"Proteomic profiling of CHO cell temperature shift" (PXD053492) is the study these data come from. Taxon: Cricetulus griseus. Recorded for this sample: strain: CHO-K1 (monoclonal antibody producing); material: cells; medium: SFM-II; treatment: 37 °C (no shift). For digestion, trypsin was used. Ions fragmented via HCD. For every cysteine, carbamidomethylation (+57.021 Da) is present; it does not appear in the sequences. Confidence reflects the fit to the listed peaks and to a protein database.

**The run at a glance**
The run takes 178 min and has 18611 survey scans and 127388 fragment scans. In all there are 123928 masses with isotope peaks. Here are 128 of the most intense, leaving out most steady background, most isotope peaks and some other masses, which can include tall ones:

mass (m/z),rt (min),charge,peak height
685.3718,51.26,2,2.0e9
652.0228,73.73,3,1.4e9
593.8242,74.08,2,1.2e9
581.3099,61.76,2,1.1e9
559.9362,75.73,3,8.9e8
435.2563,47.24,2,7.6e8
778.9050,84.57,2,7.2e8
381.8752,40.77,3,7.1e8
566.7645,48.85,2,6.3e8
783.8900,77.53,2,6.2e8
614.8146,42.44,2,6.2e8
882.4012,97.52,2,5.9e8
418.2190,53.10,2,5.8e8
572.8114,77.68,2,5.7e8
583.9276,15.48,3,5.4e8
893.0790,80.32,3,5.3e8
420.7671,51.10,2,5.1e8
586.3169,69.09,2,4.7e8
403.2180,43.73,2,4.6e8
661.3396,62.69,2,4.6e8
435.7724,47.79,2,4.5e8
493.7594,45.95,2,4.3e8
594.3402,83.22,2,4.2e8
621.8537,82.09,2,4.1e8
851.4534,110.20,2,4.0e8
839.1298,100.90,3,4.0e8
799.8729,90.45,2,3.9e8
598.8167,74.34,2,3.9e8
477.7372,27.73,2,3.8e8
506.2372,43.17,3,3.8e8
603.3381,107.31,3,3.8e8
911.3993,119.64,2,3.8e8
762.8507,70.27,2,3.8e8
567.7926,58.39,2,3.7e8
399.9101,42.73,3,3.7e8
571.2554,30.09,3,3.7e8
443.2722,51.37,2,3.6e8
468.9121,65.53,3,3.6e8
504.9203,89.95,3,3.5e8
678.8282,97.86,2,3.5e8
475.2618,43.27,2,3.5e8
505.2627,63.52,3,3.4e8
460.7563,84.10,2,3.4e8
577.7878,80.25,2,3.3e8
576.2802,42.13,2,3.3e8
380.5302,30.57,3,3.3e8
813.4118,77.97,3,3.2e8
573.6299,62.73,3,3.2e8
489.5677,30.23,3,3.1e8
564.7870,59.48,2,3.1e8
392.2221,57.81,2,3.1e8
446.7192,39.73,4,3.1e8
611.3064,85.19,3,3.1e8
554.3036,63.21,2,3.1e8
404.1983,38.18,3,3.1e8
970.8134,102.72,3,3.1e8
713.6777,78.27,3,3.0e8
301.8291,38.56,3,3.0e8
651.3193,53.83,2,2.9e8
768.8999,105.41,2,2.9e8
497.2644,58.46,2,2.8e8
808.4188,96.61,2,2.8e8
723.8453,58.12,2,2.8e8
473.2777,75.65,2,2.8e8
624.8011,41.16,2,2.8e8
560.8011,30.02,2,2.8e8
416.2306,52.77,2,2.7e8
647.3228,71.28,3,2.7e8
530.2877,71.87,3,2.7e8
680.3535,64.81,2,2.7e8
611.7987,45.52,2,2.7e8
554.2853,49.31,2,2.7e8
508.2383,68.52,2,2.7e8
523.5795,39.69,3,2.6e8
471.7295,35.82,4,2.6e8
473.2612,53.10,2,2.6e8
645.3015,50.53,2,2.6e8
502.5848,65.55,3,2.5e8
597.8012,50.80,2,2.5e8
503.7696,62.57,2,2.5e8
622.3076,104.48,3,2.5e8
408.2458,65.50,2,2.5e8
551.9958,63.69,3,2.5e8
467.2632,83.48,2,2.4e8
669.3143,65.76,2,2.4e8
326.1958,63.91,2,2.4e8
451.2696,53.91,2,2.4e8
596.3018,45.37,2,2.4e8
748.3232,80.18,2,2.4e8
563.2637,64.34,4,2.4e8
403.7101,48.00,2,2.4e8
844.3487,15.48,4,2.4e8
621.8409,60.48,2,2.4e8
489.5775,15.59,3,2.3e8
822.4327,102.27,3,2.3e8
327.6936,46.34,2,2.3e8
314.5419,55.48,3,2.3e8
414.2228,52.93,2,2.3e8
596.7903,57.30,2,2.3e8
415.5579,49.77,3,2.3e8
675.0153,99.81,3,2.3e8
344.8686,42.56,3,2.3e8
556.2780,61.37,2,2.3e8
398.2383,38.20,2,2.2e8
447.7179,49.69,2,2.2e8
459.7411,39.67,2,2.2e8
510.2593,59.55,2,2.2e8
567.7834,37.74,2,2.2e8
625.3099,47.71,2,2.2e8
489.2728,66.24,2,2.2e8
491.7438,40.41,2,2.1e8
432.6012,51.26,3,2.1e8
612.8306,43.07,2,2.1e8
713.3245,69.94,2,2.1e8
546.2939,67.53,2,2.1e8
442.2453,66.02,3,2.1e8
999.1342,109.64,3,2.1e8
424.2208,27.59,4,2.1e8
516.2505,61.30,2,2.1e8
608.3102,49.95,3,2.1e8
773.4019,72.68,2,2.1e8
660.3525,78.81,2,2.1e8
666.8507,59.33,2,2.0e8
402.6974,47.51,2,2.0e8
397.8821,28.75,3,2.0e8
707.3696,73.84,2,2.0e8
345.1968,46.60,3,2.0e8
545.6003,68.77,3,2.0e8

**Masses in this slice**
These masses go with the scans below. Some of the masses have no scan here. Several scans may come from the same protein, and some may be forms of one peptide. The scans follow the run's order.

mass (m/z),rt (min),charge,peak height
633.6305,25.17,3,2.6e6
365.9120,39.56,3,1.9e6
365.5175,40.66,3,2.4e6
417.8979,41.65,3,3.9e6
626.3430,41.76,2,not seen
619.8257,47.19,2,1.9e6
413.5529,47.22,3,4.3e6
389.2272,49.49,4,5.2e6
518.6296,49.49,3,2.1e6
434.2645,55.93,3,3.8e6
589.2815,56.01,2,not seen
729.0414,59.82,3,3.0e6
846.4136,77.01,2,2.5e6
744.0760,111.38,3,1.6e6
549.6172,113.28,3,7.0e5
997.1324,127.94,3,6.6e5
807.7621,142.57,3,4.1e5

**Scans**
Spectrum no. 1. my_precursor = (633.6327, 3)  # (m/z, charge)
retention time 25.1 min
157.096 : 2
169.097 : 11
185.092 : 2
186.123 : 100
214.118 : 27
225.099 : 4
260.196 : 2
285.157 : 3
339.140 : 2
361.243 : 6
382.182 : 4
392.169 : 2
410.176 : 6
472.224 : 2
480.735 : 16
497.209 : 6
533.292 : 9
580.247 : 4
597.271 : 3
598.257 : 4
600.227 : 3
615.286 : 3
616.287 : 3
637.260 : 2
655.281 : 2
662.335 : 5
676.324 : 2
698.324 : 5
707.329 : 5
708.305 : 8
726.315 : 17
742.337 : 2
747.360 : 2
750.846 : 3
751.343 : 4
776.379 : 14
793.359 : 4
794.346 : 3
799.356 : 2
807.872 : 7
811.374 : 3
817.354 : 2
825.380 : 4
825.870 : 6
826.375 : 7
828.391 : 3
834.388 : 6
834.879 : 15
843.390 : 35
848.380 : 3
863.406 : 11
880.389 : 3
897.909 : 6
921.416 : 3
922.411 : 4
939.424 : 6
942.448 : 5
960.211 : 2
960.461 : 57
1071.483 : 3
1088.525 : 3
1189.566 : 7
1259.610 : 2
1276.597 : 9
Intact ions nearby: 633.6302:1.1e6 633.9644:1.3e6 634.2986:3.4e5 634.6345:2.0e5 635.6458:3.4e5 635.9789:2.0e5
Top hit: NVANSHSTQPSNEGDTIK, 99%
Peak labels:
186.123	a2
960.461	y9
843.390	y16 2+
214.118	b2
480.735	y9 2+
834.879	y16-NH3 2+
776.379	y7
863.406	y8
1276.597	y12
533.292	y5
1189.566	y11
807.872	y15 2+
939.424	b9
410.176	int ANSH
834.388	y16-H2O 2+
361.243	y3
698.324	y13-H2O 2+
662.335	y6
942.448	y9-H2O
707.329	y13 2+
225.099	int SH
793.359	b8-H2O
922.411	b9-NH3
751.343	y14 2+ isotope
811.374	b8
1071.483	y10-NH3
600.227	int PSNEGD
921.416	b9-H2O
1088.525	y10
750.846	y14 2+
285.157	b3
794.346	b8-NH3
260.196	y2
185.092	int PS
742.337	y14-NH3 2+
157.096	int PS-CO
339.140	int NSH
472.224	y9-NH3 2+
799.356	y15-NH3 2+

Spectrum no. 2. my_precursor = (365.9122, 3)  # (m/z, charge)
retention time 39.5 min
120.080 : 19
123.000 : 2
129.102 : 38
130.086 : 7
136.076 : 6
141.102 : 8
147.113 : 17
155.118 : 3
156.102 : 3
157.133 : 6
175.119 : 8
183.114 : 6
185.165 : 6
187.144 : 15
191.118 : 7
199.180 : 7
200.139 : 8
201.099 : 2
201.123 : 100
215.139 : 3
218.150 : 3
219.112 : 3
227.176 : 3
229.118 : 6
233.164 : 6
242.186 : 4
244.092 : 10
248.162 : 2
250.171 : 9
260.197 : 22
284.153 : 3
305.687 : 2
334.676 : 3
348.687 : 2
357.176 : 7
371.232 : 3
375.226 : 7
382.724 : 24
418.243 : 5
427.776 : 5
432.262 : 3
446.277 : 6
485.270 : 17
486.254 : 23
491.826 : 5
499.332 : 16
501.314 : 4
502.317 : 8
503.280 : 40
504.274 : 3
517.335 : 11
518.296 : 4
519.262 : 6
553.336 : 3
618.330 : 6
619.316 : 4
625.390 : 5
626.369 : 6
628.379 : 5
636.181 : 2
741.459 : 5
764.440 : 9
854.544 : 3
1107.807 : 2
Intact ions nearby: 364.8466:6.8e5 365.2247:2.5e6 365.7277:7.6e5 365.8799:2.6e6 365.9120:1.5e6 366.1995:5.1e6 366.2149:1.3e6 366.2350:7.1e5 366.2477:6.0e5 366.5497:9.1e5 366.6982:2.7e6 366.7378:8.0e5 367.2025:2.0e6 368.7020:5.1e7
Top hit: LKLLEPVKR, 90%
Peak labels:
499.332	y4
250.171	y4 2+
175.119	y1
427.776	y7 2+
628.379	y5
491.826	y8 2+
741.459	y6
242.186	b2
371.232	y6 2+
854.544	y7
305.687	y5-H2O 2+

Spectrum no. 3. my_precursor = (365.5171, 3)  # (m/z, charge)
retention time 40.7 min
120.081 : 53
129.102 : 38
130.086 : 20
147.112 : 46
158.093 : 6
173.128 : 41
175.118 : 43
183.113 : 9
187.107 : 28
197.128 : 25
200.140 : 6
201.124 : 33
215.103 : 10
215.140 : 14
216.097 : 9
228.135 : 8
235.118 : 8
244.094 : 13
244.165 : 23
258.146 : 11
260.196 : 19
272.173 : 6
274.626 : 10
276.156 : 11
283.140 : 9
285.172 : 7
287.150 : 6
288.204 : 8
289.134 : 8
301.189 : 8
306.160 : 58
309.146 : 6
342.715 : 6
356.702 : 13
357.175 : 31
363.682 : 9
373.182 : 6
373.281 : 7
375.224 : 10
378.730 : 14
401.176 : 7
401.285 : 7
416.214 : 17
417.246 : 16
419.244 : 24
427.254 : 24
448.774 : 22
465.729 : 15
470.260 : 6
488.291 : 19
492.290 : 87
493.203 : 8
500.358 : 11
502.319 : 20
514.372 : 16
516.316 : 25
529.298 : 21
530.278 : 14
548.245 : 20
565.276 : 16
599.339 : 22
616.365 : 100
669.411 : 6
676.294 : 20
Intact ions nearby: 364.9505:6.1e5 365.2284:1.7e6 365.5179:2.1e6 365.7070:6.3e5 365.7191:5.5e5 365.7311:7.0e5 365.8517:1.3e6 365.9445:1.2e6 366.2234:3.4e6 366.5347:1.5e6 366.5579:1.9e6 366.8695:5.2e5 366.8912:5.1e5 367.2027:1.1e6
Top hit: FREDQIMR, 98%
Peak labels:
306.160	y2
120.081	immonium F
175.118	y1
357.175	int DQI
419.244	y3
676.294	b5
548.245	b4
465.729	y7-NH3 2+
530.278	y4-NH3
274.626	b4 2+
289.134	y2-NH3
401.176	int RED
287.150	b2-NH3
158.093	y1-NH3

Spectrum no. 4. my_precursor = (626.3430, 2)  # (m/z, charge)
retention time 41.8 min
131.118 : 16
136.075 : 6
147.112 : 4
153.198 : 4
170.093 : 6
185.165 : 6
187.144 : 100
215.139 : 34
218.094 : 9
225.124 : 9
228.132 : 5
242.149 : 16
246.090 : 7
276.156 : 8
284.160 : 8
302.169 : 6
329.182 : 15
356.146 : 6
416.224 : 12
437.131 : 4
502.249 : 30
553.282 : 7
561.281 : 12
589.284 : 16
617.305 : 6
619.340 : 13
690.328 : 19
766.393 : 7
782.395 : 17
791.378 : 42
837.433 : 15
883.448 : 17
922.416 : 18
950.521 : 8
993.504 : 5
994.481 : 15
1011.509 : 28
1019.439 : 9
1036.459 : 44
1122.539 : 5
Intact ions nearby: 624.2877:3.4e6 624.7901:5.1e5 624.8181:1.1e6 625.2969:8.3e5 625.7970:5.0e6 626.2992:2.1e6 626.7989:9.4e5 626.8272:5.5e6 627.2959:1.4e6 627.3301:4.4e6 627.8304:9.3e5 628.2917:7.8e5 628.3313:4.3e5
Top hit: TSIIANVHPGSR, 90%
Peak labels:
837.433	y8
416.224	y4
950.521	y9
284.160	b3-H2O
766.393	y7
553.282	y5
302.169	b3
Likely also present: TLNMTTSPEEK, charge 2, m/z 625.79; its peaks: y1 147.112, b2 215.139, y2 276.156, b3 329.182, y4 502.249, y5 589.284, y6 690.328, y7 791.378, y8 922.416, y9 1036.459

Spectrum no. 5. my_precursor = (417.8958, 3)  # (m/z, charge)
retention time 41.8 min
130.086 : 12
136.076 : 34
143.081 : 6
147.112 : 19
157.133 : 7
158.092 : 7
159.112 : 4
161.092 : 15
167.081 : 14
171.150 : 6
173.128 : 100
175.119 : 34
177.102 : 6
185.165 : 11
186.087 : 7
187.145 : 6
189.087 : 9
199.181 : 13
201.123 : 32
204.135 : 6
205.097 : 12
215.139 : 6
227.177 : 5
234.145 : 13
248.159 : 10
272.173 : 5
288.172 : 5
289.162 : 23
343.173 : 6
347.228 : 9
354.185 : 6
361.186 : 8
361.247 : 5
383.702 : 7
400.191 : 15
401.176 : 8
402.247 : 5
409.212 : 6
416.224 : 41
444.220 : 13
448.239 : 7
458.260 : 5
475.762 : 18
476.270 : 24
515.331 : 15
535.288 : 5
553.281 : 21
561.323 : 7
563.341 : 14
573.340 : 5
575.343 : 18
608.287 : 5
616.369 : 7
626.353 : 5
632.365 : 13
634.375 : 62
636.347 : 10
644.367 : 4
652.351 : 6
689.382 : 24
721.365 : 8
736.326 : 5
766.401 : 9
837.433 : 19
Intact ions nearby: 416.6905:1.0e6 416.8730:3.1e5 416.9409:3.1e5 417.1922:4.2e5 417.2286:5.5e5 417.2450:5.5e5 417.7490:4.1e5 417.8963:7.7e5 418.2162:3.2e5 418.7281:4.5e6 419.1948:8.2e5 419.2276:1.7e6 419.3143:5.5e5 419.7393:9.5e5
The same neutral mass as scan 4, at another charge and at about the same time. Shared peaks include scan 4's y4, y5, y7 and y8.
Top hit: TSIIANVHPGSR, 99%
Peak labels:
416.224	y4
175.119	y1
553.281	y5
837.433	y8
475.762	y9 2+
161.092	a2
766.401	y7
189.087	b2
158.092	y1-NH3
383.702	y7 2+
652.351	y6
458.260	b9-H2O 2+
Likely also present: RADTYELQVR, charge 3, m/z 417.56; its peaks: b3 343.173, y3 402.247, b4 444.220, y4 515.331, y5 644.367, b6 736.326

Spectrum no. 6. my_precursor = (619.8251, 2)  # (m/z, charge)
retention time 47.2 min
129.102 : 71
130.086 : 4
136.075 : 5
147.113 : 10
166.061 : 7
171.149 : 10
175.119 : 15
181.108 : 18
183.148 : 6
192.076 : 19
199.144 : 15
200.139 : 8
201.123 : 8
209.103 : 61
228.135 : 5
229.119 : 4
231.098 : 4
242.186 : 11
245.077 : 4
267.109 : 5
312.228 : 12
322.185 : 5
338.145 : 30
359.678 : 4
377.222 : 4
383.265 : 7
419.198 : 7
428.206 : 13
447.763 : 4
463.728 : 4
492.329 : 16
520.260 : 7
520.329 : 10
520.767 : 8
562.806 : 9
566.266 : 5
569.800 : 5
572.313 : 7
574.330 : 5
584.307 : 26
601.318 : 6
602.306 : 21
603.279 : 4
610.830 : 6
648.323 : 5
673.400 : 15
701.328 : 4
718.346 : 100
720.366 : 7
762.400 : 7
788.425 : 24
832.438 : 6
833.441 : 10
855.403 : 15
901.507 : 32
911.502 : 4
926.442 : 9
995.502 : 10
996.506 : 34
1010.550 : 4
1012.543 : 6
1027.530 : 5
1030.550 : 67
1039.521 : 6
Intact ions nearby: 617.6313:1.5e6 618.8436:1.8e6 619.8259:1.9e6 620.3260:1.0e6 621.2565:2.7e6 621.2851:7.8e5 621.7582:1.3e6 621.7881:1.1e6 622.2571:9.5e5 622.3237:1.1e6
Top hit: AHEIDVQSIAR, 99%
Peak labels:
1030.550	y9
209.103	b2
901.507	y8
338.145	b3
584.307	y10 2+
788.425	y7
181.108	a2
673.400	y6
175.119	y1
1012.543	y9-H2O
574.330	y5

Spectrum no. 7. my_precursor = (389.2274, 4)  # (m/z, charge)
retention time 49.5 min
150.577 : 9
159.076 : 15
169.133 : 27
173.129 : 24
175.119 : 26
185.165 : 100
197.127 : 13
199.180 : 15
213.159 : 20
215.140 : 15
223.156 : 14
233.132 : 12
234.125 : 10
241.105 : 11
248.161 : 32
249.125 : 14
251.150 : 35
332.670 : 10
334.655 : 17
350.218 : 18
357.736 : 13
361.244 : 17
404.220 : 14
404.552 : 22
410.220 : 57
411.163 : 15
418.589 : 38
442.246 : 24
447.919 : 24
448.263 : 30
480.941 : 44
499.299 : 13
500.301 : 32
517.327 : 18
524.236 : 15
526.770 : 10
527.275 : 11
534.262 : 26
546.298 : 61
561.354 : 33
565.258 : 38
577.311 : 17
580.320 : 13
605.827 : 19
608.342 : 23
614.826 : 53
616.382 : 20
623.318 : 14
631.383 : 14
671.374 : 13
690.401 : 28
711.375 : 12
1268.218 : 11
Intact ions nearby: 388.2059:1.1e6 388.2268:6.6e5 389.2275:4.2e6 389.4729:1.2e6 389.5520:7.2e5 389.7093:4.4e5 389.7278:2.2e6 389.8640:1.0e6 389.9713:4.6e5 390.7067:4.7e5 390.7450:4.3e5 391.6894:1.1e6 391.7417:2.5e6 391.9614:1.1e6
Top hit: IVLHSADKELSLTK, 99%
Peak labels:
185.165	a2
546.298	y10 2+
410.220	y11 3+
614.826	y11 2+
480.941	y13 3+
251.150	int LH
561.354	y5
248.161	y2
690.401	y6
447.919	y12 3+
213.159	b2
605.827	y11-H2O 2+
350.218	int VLH
361.244	y3
215.140	int LT
411.163	int HSAD
159.076	int SA
223.156	int LH-CO
671.374	y12 2+
197.127	int LT-H2O

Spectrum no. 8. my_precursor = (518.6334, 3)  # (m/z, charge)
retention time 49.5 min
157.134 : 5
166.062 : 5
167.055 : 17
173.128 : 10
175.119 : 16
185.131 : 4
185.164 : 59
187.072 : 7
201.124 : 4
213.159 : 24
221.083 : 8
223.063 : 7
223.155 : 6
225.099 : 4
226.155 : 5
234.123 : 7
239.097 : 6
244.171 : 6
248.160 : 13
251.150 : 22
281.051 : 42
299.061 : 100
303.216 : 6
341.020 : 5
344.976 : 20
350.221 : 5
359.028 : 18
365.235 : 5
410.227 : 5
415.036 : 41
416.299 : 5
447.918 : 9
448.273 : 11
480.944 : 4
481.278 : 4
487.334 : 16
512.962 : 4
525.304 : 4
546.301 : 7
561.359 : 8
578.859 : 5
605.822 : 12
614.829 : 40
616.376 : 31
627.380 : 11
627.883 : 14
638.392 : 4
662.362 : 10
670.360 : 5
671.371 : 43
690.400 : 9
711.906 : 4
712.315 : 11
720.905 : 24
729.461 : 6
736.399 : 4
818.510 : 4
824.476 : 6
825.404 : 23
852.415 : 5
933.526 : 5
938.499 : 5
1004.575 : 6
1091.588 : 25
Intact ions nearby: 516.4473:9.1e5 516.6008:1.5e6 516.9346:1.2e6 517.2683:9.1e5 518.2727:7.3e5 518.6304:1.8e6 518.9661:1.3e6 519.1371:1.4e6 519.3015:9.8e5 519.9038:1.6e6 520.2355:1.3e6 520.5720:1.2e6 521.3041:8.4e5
The same neutral mass as scan 7, in a different charge state and at about the same time. The peaks in common include scan 7's b2, y2, y5, y6, y10 2+, y11 2+, y12 2+ and y12 3+.
Top hit: IVLHSADKELSLTK, 99%
Peak labels:
185.164	a2
671.371	y12 2+
614.829	y11 2+
1091.588	y10
213.159	b2
720.905	y13 2+
248.160	y2
605.822	y11-H2O 2+
448.273	y4
662.362	y12-H2O 2+
690.400	y6
447.918	y12 3+
561.359	y5
546.301	y10 2+
933.526	y8
736.399	b7
512.962	p-NH3 3+
711.906	y13-H2O 2+

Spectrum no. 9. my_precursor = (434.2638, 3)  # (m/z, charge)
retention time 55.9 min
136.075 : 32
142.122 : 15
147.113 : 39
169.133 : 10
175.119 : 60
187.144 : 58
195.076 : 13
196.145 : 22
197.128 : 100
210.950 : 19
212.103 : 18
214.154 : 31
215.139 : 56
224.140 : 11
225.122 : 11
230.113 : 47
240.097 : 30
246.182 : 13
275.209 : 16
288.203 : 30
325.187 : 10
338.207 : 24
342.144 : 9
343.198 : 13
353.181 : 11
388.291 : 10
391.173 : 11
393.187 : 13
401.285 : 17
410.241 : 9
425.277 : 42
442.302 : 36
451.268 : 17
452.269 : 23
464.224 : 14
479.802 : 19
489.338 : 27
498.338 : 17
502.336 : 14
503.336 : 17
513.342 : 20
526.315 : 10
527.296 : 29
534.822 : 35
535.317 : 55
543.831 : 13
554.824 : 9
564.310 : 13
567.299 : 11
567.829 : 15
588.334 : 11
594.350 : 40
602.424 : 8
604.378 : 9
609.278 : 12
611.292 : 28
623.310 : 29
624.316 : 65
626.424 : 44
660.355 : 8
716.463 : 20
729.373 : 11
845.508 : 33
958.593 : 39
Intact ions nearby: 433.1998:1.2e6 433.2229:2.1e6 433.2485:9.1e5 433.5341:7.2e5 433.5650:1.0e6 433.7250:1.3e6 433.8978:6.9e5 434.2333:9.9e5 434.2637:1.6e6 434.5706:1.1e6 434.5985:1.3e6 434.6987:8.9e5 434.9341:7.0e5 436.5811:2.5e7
Top hit: ITQLENLTLKK, 99%
Peak labels:
197.128	b2-H2O
187.144	a2
215.139	b2
535.317	y9-NH3 2+
594.350	y10 2+
147.113	y1
958.593	y8
534.822	y9-H2O 2+
845.508	y7
489.338	y4
716.463	y6
479.802	y8 2+
275.209	y2
543.831	y9 2+
343.198	b3
388.291	y3
325.187	b3-H2O
602.424	y5

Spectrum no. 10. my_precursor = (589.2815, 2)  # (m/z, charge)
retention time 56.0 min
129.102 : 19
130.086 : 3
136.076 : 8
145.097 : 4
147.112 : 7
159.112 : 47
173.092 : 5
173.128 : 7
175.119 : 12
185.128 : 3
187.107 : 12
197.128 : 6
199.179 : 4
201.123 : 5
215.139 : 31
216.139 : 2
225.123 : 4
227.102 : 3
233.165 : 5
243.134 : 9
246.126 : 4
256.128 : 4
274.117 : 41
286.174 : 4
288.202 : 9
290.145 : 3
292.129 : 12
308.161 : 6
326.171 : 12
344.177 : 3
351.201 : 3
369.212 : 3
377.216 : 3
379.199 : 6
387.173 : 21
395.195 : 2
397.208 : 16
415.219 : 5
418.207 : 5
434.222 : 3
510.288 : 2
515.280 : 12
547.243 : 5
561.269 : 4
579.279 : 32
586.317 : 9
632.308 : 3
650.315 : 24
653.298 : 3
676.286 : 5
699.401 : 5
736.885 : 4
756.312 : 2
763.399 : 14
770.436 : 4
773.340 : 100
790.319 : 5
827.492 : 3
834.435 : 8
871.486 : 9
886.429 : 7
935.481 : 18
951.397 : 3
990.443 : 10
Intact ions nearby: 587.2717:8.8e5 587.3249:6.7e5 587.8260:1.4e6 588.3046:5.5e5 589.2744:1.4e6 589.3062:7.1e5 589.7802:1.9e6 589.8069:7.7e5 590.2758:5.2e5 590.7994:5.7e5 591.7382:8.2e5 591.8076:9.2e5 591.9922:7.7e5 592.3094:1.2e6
Top hit: GSFLPEEQDR, 90%
Peak labels:
773.340	y6
274.117	b3-H2O
387.173	y6 2+
292.129	b3
175.119	y1
886.429	y7
547.243	y4
676.286	y5
418.207	y3
290.145	y2
756.312	y6-NH3
Likely also present: EITALAPSTM[+15.9949]K, charge 2, m/z 589.31; its peaks: y1 147.112, b2 243.134, y3 395.195, b4 415.219, y5 579.279, y6 650.315, y7 763.399, y8 834.435, y9 935.481

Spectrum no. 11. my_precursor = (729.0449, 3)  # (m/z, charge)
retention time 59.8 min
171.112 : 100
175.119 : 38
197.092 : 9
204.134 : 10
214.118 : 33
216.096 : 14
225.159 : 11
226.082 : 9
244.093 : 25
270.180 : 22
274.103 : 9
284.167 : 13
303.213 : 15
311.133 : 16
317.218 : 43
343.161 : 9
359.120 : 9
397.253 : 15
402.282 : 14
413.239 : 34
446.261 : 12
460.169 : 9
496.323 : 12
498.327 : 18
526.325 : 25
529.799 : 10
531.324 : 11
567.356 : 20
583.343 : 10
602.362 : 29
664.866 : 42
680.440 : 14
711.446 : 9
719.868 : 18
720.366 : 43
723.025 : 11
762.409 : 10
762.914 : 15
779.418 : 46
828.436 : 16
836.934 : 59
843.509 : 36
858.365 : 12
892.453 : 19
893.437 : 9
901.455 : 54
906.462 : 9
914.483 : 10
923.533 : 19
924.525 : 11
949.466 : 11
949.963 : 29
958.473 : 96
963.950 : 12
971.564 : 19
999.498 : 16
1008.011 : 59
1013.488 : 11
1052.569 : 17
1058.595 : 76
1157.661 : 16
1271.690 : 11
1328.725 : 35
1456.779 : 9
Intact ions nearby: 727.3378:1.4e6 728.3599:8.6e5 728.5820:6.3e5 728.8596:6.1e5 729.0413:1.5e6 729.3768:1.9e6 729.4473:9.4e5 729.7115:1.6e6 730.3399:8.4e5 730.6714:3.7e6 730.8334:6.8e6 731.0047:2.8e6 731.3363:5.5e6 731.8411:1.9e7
Top hit: AVVNEDTQGNVSQLQAEVKR, 99%
Peak labels:
171.112	b2
958.473	y17 2+
1058.595	y9
836.934	y15 2+
1008.011	y18 2+
901.455	y16 2+
779.418	y14 2+
664.866	y12 2+
175.119	y1
843.509	y7
1328.725	y12
214.118	int VN
949.963	y17-NH3 2+
602.362	y5
244.093	int NE
270.180	b3
971.564	y8
892.453	y16-H2O 2+
999.498	y18-NH3 2+
1157.661	y10
303.213	y2
216.096	int SQ
402.282	y3
949.466	y17-H2O 2+
531.324	y4
529.799	y9 2+
343.161	int VNE
1456.779	y13
226.082	int NE-H2O
460.169	int NEDT
359.120	int NED

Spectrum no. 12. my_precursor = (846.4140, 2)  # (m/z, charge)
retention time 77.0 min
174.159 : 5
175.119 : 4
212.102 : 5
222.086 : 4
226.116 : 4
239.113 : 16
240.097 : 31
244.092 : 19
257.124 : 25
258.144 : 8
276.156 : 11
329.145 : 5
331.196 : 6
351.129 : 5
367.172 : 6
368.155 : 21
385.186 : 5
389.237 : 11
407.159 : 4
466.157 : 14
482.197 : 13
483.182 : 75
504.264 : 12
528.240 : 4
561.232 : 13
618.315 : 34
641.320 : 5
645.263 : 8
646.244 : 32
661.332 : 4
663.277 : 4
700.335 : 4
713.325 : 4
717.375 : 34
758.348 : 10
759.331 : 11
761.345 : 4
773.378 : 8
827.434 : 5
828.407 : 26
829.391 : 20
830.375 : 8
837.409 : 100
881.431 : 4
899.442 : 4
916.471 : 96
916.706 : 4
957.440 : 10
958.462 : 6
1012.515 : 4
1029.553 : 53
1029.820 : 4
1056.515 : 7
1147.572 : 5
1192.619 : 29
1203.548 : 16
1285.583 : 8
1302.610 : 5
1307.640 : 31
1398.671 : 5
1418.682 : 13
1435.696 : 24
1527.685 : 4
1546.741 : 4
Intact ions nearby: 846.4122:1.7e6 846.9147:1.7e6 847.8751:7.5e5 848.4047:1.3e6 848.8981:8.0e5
Top hit: QQQDYLAQVNDLEK, 99%
Peak labels:
837.409	p-H2O 2+
916.471	y8
483.182	b4-NH3
1029.553	y9
717.375	y6
618.315	y5
646.244	b5-NH3
240.097	b2-NH3
1307.640	y11
1192.619	y10
828.407	y7-NH3
257.124	b2
1435.696	y12
368.155	b3-NH3
829.391	b7-H2O
244.092	int QD
239.113	b2-H2O
1418.682	y12-NH3
482.197	b4-H2O
504.264	y4
389.237	y3
276.156	y2
759.331	b6-NH3
957.440	b8-H2O
758.348	b6-H2O
645.263	b5-H2O
1285.583	b11-H2O
258.144	y2-H2O
830.375	b7-NH3
773.378	y13-H2O 2+
1056.515	b9-H2O
367.172	b3-H2O
827.434	y7-H2O
329.145	int VND
385.186	b3
1398.671	b12-H2O
1012.515	y9-NH3
899.442	y8-NH3
1546.741	y13-NH3
663.277	b5
1527.685	b13-H2O

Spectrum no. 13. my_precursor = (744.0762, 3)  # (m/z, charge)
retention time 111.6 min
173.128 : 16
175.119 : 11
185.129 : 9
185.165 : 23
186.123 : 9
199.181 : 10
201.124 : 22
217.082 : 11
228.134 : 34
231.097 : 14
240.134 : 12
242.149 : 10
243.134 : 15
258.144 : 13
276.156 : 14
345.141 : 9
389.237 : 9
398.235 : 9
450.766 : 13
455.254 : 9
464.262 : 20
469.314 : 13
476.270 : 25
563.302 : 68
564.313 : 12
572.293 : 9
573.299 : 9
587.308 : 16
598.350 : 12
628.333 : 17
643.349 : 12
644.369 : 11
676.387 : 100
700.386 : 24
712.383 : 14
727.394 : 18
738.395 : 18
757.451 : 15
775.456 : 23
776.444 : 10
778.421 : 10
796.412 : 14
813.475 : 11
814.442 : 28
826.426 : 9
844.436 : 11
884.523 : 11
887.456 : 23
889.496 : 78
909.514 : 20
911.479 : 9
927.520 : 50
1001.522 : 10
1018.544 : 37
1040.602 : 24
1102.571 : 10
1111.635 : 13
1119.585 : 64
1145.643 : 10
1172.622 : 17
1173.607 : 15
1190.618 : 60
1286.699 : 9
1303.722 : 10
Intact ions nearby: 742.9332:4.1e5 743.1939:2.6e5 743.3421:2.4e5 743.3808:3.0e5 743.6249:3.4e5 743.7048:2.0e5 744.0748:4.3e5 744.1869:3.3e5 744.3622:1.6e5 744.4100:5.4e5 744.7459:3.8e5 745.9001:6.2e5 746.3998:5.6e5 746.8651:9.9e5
Top hit: VQKLEESLLATENVISSLEK, 99%
Peak labels:
676.387	y6
889.496	y8
563.302	y5
1119.585	y10
1190.618	y11
927.520	b8
1018.544	y9
228.134	b2
814.442	b7
476.270	y4
1040.602	b9
700.386	y13-NH3 2+
775.456	y7
201.124	int SL
464.262	b8 2+
909.514	b8-H2O
727.394	b6
738.395	p-NH3 3+
1172.622	y11-H2O
173.128	int SL-CO
587.308	y11-NH3 2+
757.451	y7-H2O
243.134	int LE
1173.607	y11-NH3
796.412	b7-H2O
231.097	int TE
276.156	y2
1111.635	b10
258.144	y2-H2O
469.314	b4
598.350	b5
643.349	y12-H2O 2+
217.082	int ES
1102.571	y10-NH3
1001.522	y9-NH3
1303.722	y12
455.254	b8-H2O 2+
389.237	y3
345.141	int TEN
1286.699	y12-NH3
185.129	int LA

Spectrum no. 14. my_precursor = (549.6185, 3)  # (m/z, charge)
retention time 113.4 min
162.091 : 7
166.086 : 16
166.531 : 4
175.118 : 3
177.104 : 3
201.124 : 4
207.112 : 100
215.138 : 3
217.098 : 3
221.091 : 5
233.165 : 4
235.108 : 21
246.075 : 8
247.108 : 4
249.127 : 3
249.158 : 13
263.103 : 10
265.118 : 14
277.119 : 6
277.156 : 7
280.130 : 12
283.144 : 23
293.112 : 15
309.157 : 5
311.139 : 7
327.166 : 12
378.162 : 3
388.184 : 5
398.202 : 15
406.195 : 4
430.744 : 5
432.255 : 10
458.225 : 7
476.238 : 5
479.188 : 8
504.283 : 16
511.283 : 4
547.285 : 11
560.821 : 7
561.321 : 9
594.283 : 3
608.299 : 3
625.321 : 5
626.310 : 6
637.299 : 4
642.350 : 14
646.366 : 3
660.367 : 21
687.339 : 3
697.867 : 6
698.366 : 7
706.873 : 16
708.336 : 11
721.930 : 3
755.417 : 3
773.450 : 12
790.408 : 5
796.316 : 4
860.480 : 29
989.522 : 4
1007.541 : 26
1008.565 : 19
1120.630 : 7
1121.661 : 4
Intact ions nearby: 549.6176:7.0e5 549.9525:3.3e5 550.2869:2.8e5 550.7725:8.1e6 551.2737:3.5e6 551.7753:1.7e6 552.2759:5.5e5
Top hit: SFEYLFSLIDREK, 99%
Peak labels:
207.112	a2
860.480	y7
1007.541	y8
660.367	y5
235.108	b2
504.283	y8 2+
706.873	y11 2+
293.112	int EY
642.350	y10 2+
265.118	int EY-CO
249.158	int YL-CO
773.450	y6
547.285	y4
432.255	y3
561.321	y9 2+ isotope
560.821	y9 2+
1120.630	y9
277.156	int YL
698.366	y11-NH3 2+
277.119	int FE
697.867	y11-H2O 2+
388.184	int EYL-H2O
430.744	y7 2+
406.195	int EYL
201.124	int SL
217.098	b2-H2O

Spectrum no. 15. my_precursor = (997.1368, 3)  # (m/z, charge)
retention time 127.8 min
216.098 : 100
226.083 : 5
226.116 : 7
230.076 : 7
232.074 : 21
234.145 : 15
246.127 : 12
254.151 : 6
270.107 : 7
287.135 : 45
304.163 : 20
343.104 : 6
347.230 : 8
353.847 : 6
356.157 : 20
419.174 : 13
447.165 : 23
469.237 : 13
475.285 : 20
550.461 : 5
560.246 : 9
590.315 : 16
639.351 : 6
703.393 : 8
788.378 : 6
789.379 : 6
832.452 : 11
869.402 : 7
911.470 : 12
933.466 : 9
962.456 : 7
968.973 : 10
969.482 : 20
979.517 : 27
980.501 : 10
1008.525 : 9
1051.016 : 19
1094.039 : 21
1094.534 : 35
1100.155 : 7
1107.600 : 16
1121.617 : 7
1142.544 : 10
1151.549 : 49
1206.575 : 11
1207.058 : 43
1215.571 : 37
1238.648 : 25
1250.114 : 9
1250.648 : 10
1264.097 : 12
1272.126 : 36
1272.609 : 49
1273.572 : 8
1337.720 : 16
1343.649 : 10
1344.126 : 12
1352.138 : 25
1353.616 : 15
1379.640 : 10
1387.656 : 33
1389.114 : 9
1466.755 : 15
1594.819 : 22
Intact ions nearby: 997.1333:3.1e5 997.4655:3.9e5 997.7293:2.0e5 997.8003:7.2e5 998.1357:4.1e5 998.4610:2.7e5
Top hit: SQACIQDSYDNLQEVMKFEIDQLSK, 99%
Peak labels:
216.098	b2
1151.549	y19 2+
287.135	b3
1207.058	y20-NH3 2+
1215.571	y20 2+
1272.126	y21 2+
1094.534	y18 2+ isotope
1387.656	y23 2+
979.517	y8
1352.138	y22 2+
1238.648	y10
447.165	b4
1594.819	y13
1094.039	y18 2+
232.074	int AC
475.285	y4
969.482	y16 2+ isotope
590.315	y5
1337.720	y11
1107.600	y9
234.145	y2
1466.755	y12
419.174	a4
911.470	y15 2+
832.452	y7
1206.575	y20-H2O 2+
968.973	y16 2+
1142.544	y19-H2O 2+
560.246	b5
347.230	y3
703.393	y6
270.107	b3-NH3
230.076	int DN

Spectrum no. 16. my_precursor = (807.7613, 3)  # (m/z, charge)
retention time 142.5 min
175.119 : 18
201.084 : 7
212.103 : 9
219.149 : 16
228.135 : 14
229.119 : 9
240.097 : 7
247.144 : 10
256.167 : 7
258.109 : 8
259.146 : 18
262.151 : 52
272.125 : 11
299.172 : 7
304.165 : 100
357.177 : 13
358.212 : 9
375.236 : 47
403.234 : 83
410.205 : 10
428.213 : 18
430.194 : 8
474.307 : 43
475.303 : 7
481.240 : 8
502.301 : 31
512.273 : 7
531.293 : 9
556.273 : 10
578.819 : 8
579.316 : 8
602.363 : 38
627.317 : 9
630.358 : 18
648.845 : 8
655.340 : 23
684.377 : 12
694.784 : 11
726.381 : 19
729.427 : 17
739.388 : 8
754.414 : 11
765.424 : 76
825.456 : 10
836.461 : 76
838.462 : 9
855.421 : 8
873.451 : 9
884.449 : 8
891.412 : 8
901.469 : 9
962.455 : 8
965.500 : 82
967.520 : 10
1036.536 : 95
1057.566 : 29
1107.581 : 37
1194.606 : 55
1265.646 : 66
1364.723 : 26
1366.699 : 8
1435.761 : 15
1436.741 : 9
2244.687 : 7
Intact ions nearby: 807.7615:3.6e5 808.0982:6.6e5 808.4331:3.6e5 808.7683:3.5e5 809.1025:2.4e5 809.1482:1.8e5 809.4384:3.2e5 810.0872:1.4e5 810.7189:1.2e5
Top hit: GVFVVGAVEQAVASAAEAYQVLSR, 99%
Peak labels:
304.165	b3
1036.536	y9
403.234	b4
965.500	y8
765.424	y6
836.461	y7
1265.646	y12
1194.606	y11
262.151	y2
375.236	y3
474.307	y4
602.363	y5
1107.581	y10
502.301	b5
1057.566	b11
1364.723	y13
175.119	y1
428.213	int AVEQ
630.358	b7
729.427	b8
219.149	int VF-CO
1435.761	y14
228.135	int QV
357.177	int VEQ
272.125	int AAE
247.144	int VF
358.212	y3-NH3
229.119	int VE
258.109	int EQ
256.167	int VVG
299.172	int QAV
240.097	int EQ-H2O

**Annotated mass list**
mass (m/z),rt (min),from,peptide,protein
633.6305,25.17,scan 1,NVANSHSTQPSNEGDTIK,Kif15
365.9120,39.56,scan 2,LKLLEPVKR,Kif15
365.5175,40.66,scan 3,FREDQIMR,Kif15
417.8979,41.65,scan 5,TSIIANVHPGSR,Kif15
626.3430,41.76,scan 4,TSIIANVHPGSR,Kif15
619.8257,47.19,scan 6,AHEIDVQSIAR,Kif15
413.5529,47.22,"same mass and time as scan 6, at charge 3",AHEIDVQSIAR,Kif15
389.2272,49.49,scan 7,IVLHSADKELSLTK,Kif15
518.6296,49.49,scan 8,IVLHSADKELSLTK,Kif15
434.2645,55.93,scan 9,ITQLENLTLKK,Kif15
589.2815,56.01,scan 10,GSFLPEEQDR,Kif15
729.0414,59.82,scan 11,AVVNEDTQGNVSQLQAEVKR,Kif15
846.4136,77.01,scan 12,QQQDYLAQVNDLEK,Kif15
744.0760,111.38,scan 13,VQKLEESLLATENVISSLEK,Kif15
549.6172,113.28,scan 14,SFEYLFSLIDREK,Kif15
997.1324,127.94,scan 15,SQACIQDSYDNLQEVMKFEIDQLSK,Kif15
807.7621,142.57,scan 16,GVFVVGAVEQAVASAAEAYQVLSR,Kif15

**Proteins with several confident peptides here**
- Scans 1, 2, 3, 4, 5, 6, 7, 8, 9, 10, 11, 12, 13, 14, 15 and 16: 14 peptides of Kinesin-like protein KIF15 (Kif15, A0A8C2QL71). These scans cover residues 11-28, 139-151, 194-217, 334-345, 367-386, 439-449, 462-469, 479-488, 527-546, 771-784, 805-818, 859-883 and 956-975 of its 1389 residues.